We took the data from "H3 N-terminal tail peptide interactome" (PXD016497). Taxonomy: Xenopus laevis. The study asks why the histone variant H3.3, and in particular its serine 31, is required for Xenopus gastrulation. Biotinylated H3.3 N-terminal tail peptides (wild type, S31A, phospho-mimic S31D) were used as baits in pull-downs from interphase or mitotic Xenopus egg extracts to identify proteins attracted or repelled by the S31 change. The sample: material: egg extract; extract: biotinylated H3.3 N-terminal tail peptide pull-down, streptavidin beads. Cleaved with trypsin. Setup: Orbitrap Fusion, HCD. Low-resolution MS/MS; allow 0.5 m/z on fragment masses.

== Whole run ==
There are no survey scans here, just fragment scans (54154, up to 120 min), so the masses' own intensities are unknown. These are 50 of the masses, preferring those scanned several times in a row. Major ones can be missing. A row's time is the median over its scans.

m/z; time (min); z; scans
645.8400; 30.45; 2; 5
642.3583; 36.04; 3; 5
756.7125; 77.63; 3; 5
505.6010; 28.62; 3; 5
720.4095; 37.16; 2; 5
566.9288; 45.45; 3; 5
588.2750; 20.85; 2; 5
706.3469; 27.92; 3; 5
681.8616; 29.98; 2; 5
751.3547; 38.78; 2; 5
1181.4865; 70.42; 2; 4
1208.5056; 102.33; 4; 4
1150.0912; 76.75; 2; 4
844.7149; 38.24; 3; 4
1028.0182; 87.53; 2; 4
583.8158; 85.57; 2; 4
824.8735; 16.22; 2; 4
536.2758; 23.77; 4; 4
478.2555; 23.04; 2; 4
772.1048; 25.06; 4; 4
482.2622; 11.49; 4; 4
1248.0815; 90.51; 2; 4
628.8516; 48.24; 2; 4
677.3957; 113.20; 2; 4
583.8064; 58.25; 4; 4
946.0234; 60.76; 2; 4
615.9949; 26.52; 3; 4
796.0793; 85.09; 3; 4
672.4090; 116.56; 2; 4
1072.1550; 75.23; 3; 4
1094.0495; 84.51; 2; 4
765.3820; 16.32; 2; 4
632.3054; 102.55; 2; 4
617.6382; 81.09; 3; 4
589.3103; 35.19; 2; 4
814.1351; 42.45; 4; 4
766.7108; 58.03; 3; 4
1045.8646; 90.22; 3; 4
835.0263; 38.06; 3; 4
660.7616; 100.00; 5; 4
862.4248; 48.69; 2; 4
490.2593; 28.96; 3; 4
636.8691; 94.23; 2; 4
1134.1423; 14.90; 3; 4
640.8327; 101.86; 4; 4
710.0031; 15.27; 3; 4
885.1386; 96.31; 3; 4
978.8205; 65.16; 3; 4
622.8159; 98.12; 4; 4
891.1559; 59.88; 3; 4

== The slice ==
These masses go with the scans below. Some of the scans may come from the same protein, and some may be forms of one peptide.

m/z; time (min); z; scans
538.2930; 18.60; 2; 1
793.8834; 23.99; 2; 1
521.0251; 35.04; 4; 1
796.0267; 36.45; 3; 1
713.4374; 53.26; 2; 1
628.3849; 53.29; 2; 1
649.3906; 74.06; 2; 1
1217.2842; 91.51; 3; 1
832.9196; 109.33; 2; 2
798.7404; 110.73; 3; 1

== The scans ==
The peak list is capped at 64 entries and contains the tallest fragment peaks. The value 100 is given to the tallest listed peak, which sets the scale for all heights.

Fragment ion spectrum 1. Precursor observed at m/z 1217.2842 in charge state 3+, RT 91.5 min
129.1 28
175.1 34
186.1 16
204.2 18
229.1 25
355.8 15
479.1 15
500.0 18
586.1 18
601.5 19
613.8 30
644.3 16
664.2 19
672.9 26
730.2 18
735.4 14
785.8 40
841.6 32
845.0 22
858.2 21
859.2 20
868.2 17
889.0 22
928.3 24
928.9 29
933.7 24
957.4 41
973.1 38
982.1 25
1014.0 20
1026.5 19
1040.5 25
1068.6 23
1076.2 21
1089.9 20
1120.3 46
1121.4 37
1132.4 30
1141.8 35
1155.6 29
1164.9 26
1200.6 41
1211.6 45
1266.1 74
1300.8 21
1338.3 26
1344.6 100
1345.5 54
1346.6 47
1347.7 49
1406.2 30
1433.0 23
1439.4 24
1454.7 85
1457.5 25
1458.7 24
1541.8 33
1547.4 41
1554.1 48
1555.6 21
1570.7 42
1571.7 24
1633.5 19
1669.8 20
ID: VEVETGKDVYAGTMNSISVVLIGSGGESQKNPLDR [0.90]
Protein: Arachidonate 12-lipoxygenase, 12R type S homeolog (alox12b.S, Q5FWK8)
Ion assignments:
ion	m/z
y1	175.1
b2	229.1
b9++ or y8++	479.1
y4	500.0
y12++	644.3
y13++	672.9
y15++	785.8
b16++	841.6
b8	858.2
b17-H2O++	889.0
y18++	928.9
y8 or b9	957.4
b19-H2O++	982.1
b20++	1040.5
b10	1120.3
b10 isotope	1121.4
y11	1200.6
y25++	1266.1
b27-H2O++ or y26-H2O++	1338.3
y13	1344.6
y13 isotope	1345.5
b29++	1454.7
y14	1457.5
y14 isotope	1458.7
y15	1570.7
y15 isotope	1571.7
y16	1669.8

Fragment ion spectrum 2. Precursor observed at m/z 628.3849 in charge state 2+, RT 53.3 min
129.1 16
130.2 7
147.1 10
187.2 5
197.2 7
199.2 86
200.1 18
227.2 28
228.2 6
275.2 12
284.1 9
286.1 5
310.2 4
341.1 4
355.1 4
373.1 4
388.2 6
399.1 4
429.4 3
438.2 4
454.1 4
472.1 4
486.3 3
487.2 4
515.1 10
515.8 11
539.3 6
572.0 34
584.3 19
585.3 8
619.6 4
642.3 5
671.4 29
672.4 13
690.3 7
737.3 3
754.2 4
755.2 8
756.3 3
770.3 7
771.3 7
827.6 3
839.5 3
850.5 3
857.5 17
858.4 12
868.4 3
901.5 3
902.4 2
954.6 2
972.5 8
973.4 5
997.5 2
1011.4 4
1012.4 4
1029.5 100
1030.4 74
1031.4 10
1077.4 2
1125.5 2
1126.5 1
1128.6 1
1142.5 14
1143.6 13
ID: ILGDSVSPVIKK [0.99]
Protein: Arachidonate 12-lipoxygenase, 12R type S homeolog (alox12b.S, Q5FWK8)
Ion assignments:
ion	m/z
y1-H2O	129.1
y1	147.1
a2	199.2
b2	227.2
y2	275.2
b3	284.1
y3	388.2
b4	399.1
y8++	429.4
b5	486.3
y4	487.2
y10++	515.8
y11++	572.0
y5	584.3
y6	671.4
y7	770.3
y8-H2O	839.5
b9-H2O	850.5
y8	857.5
y8 isotope	858.4
b9	868.4
y9-H2O	954.6
y9	972.5
y9 isotope	973.4
y10-H2O	1011.4
y10	1029.5
y10 isotope	1030.4
y11-NH3	1125.5
y11-NH3 isotope	1126.5
y11	1142.5

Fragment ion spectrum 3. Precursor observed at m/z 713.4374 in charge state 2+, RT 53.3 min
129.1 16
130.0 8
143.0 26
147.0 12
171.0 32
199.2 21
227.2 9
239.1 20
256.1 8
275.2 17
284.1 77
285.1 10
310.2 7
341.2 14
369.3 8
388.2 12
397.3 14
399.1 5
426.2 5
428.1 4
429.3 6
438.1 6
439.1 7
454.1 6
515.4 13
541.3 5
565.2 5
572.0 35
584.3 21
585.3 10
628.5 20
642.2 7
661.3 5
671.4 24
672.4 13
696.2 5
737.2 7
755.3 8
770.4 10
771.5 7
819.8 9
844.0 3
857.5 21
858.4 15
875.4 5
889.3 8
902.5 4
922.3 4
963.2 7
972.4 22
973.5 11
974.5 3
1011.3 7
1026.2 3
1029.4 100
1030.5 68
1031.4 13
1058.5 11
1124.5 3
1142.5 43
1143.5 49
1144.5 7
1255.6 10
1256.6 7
Relative to scan 2, the neutral mass is about 170.11 Da heavier. The peaks in common include that scan's y7, y8, y8++, y9, y10, y10++, y11 and y11++. Moved by the same mass: that scan's b2 to 397.3 (b4 here), b3 to 454.1 (b5 here).
ID: GIILGDSVSPVIKK [0.99]
Protein: Arachidonate 12-lipoxygenase, 12R type S homeolog (alox12b.S, Q5FWK8)
Ion assignments:
ion	m/z
a2	143.0
y1	147.0
b2	171.0
a3	256.1
y2	275.2
b3	284.1
a4	369.3
y3	388.2
b4	397.3
a5	426.2
y8++	429.3
b5	454.1
y10++	515.4
a6	541.3
y11++	572.0
y5	584.3
y5 isotope	585.3
y12++	628.5
y6	671.4
y6 isotope	672.4
b8	755.3
y7	770.4
y8	857.5
y8 isotope	858.4
y9	972.4
y9 isotope	973.5
y10	1029.4
y10 isotope	1030.5
y11-H2O	1124.5
y11	1142.5
y12	1255.6
y12 isotope	1256.6

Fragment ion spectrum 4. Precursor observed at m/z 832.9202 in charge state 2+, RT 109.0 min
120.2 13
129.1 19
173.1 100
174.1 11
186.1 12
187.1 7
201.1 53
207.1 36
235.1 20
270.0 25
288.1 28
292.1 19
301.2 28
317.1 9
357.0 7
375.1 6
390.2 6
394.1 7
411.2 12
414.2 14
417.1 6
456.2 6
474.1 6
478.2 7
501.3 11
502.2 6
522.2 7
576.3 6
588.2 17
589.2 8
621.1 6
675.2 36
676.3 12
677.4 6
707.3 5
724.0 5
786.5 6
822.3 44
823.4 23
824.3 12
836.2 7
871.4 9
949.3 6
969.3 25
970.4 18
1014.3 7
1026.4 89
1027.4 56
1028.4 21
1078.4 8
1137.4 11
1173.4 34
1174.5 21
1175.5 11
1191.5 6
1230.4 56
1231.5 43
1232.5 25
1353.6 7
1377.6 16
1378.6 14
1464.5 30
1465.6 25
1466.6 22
ID: TVSFGFGFFSSSLGPK [0.99]
Protein: Arachidonate 12-lipoxygenase, 12R type S homeolog (alox12b.S, Q5FWK8)
Ion assignments:
ion	m/z
y1-H2O	129.1
a2	173.1
b2	201.1
b3-H2O	270.0
b3	288.1
y3	301.2
y4	414.2
b4-H2O	417.1
b5-H2O	474.1
y5	501.3
y6	588.2
y6 isotope	589.2
b6-H2O	621.1
y7	675.2
y7 isotope	676.3
y8	822.3
y8 isotope	823.4
y9	969.3
y9 isotope	970.4
y10	1026.4
y10 isotope	1027.4
y11	1173.4
y11 isotope	1174.5
y12	1230.4
y12 isotope	1231.5
y13	1377.6
y13 isotope	1378.6
y14	1464.5
y14 isotope	1465.6

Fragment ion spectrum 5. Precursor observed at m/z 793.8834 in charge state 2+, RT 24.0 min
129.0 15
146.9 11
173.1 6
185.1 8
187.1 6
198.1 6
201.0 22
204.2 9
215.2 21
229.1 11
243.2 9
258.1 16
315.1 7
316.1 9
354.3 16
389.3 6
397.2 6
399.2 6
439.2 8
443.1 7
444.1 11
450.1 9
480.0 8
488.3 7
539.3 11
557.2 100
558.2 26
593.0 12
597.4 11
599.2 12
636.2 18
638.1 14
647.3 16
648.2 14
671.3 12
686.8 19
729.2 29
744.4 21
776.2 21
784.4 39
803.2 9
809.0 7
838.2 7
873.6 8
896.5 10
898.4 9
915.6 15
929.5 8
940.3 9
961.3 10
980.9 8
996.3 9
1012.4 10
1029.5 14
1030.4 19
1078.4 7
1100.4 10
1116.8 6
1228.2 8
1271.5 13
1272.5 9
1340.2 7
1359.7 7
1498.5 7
ID: VENNTNMNLPQQGK [0.99]
Protein: Nuclear receptor coactivator (LOC108701773, A0A8J1LU14)
Ion assignments:
ion	m/z
y1-H2O	129.0
y1	146.9
y2-NH3	187.1
a2	201.0
y2	204.2
b2	229.1
b4-H2O	439.2
y4-NH3	443.1
y5-H2O	539.3
y5	557.2
b5	558.2
y13++	744.4
y7	784.4
b7	803.2
y8-NH3	898.4
y8	915.6
b9-H2O or y9-NH3	1012.4
y9	1029.5
b9	1030.4

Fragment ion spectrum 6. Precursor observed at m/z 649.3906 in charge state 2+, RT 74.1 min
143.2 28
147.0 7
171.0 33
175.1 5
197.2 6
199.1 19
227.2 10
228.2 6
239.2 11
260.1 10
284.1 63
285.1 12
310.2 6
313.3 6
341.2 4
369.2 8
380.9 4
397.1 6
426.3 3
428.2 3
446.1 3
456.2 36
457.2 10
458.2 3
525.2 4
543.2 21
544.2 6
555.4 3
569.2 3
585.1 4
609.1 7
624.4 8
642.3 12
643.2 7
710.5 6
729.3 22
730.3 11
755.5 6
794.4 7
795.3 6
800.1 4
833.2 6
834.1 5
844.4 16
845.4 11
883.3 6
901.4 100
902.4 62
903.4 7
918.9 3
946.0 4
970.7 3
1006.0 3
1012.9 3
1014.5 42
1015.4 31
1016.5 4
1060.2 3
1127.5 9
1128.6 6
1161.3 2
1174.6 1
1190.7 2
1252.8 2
Relative to scan 3, the neutral mass is about 128.09 Da lighter. Recurring here: that scan's b2, b3, b4, b8 and y1. Moved by the same mass: that scan's y3 to 260.1 (y2 here), y5 to 456.2 (y4 here), y6 to 543.2 (y5 here), y7 to 642.3 (y6 here), y8 to 729.3 (y7 here).
ID: GIILGDSVSPVIK [0.99]
Protein: Arachidonate 12-lipoxygenase, 12R type S homeolog (alox12b.S, Q5FWK8)
Ion assignments:
ion	m/z
a2	143.2
y1	147.0
b2	171.0
y2	260.1
b3	284.1
y3-H2O	341.2
a4	369.2
b4	397.1
a5	426.3
y4	456.2
y4 isotope	457.2
y5-H2O	525.2
y5	543.2
y5 isotope	544.2
b6	569.2
y6	642.3
y7	729.3
y7 isotope	730.3
b8	755.5
y8	844.4
y8 isotope	845.4
y9-H2O	883.3
y9	901.4
y9 isotope	902.4
y10	1014.5
y10 isotope	1015.4
y11	1127.5
y11 isotope	1128.6

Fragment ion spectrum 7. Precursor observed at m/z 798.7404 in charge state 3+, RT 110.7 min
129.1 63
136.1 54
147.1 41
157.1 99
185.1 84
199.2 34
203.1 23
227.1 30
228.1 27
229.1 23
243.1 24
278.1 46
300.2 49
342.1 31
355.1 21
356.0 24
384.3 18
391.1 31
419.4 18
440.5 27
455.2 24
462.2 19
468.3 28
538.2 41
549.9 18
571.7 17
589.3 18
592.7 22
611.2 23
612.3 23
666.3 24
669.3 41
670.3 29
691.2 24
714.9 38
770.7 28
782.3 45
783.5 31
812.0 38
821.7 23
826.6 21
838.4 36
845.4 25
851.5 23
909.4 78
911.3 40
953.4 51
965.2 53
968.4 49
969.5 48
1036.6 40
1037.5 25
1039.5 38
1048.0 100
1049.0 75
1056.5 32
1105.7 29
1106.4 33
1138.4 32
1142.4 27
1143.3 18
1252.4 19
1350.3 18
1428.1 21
ID: ALDPERIIGATDSSGELMFLMK [0.99]
Protein: Chromobox 3 L homeolog isoform X1 (cbx3.L, A0A8J0VMP3)
Ion assignments:
ion	m/z
y1-H2O	129.1
y1	147.1
a2	157.1
b2	185.1
y2	278.1
b3	300.2
y3	391.1
b8++	455.2
y4	538.2
y10++	571.7
y5	669.3
y6	782.3
y7	911.3
y8	968.4
b10	1036.6
b10 isotope	1037.5
y19++	1048.0
y20++	1105.7
y10	1142.4
y10 isotope	1143.3
b12	1252.4

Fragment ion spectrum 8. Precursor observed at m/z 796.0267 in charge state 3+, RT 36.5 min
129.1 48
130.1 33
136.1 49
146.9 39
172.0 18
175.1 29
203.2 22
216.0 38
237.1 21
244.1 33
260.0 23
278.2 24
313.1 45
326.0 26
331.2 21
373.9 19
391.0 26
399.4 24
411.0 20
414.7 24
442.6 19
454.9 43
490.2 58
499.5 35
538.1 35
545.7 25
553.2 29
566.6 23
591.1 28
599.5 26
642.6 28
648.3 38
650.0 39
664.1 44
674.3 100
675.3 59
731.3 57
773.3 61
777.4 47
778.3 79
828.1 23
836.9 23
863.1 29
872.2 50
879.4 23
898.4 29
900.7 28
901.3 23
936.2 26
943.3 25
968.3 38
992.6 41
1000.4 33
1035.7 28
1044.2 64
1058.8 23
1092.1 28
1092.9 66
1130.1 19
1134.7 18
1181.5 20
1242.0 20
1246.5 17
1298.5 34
ID: MAPSQNPHPQTTQMYPSPDMK [0.99]
Protein: Nuclear receptor coactivator (LOC108701773, A0A8J1LU14)
Ion assignments:
ion	m/z
y1-H2O	129.1
imm. Y	136.1
y1	146.9
a2	175.1
b2	203.2
y2-H2O	260.0
y2	278.2
y4	490.2
y10++	599.5
y11++	650.0
y6	674.3
b8	863.1
y15++	879.4
y16++	936.2
b9-NH3	943.3
y8	968.3
y17++	1000.4
y18++	1044.2
y19++	1092.9
y11	1298.5

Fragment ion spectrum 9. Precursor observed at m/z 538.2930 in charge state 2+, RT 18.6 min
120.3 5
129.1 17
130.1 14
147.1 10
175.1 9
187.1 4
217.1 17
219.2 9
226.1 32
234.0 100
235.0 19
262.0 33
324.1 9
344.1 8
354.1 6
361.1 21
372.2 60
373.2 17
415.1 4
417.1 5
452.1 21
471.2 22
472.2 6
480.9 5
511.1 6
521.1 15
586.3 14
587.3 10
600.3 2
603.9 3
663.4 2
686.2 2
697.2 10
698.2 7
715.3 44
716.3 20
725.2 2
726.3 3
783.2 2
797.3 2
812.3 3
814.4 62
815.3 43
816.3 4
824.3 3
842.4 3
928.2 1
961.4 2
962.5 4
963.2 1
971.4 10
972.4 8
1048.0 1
ID: NFVEDVPKK [0.99]
Protein: Arachidonate 12-lipoxygenase, 12R type S homeolog (alox12b.S, Q5FWK8)
Ion assignments:
ion	m/z
y1-H2O	129.1
y1	147.1
a2	234.0
b2	262.0
b3-NH3	344.1
y3-H2O	354.1
b3	361.1
y3	372.2
y3 isotope	373.2
y4	471.2
y5	586.3
b6-H2O	686.2
y6	715.3
y6 isotope	716.3
b7-H2O	783.2
y7	814.4
y8	961.4

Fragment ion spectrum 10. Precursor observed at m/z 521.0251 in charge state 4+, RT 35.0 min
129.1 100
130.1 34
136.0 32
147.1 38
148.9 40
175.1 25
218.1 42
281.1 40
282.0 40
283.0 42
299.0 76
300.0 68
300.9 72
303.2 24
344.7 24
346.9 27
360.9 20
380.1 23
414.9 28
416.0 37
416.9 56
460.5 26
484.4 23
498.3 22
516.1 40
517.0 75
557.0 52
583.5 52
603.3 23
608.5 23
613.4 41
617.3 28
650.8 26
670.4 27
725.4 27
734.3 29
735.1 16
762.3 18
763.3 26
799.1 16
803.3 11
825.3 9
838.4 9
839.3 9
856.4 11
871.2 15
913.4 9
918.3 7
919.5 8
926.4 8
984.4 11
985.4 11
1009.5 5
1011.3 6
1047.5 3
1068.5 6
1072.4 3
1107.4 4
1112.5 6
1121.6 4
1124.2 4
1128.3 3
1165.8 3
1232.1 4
ID: QKEVEELIKLHEEEEAK [0.99]
Protein: Proteasome subunit alpha type (psma4.S, Q7ZTM2)
Ion assignments:
ion	m/z
y1-H2O or b2++	129.1
y1	147.1
y2	218.1
y5++	303.2
y3	346.9
y9++	557.0
y10++	613.4
y12-H2O++ or b6-H2O	725.4
y6 or y12++	734.3
y13++	799.1
b13++	803.3
b7-H2O	838.4
b7-NH3 or y14-H2O++	839.3
b7	856.4
y7	871.2
y15++	913.4
y8	984.4
y9	1112.5

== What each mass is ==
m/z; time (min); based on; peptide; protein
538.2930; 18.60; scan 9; NFVEDVPKK; alox12b.S
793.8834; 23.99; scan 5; VENNTNMNLPQQGK; Nuclear receptor coactivator (A0A8J1LU14)
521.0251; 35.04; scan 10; QKEVEELIKLHEEEEAK; psma4.S
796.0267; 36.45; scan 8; MAPSQNPHPQTTQMYPSPDMK; Nuclear receptor coactivator (A0A8J1LU14)
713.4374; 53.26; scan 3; GIILGDSVSPVIKK; alox12b.S
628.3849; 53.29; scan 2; ILGDSVSPVIKK; alox12b.S
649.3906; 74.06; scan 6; GIILGDSVSPVIK; alox12b.S
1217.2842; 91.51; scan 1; VEVETGKDVYAGTMNSISVVLIGSGGESQKNPLDR; alox12b.S
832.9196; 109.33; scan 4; TVSFGFGFFSSSLGPK; alox12b.S
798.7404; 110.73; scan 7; ALDPERIIGATDSSGELMFLMK; cbx3.L

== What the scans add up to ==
- Scans 1, 2, 3, 4, 6 and 9: 6 peptides of Arachidonate 12-lipoxygenase, 12R type S homeolog (alox12b.S, Q5FWK8). These scans cover residues 6-40, 118-131, 176-191 and 621-629 of its 670 residues.
- Scans 5 and 8: 2 peptides of Nuclear receptor coactivator (LOC108701773, A0A8J1LU14). These scans cover residues 547-560 and 1313-1333 of its 1394 residues.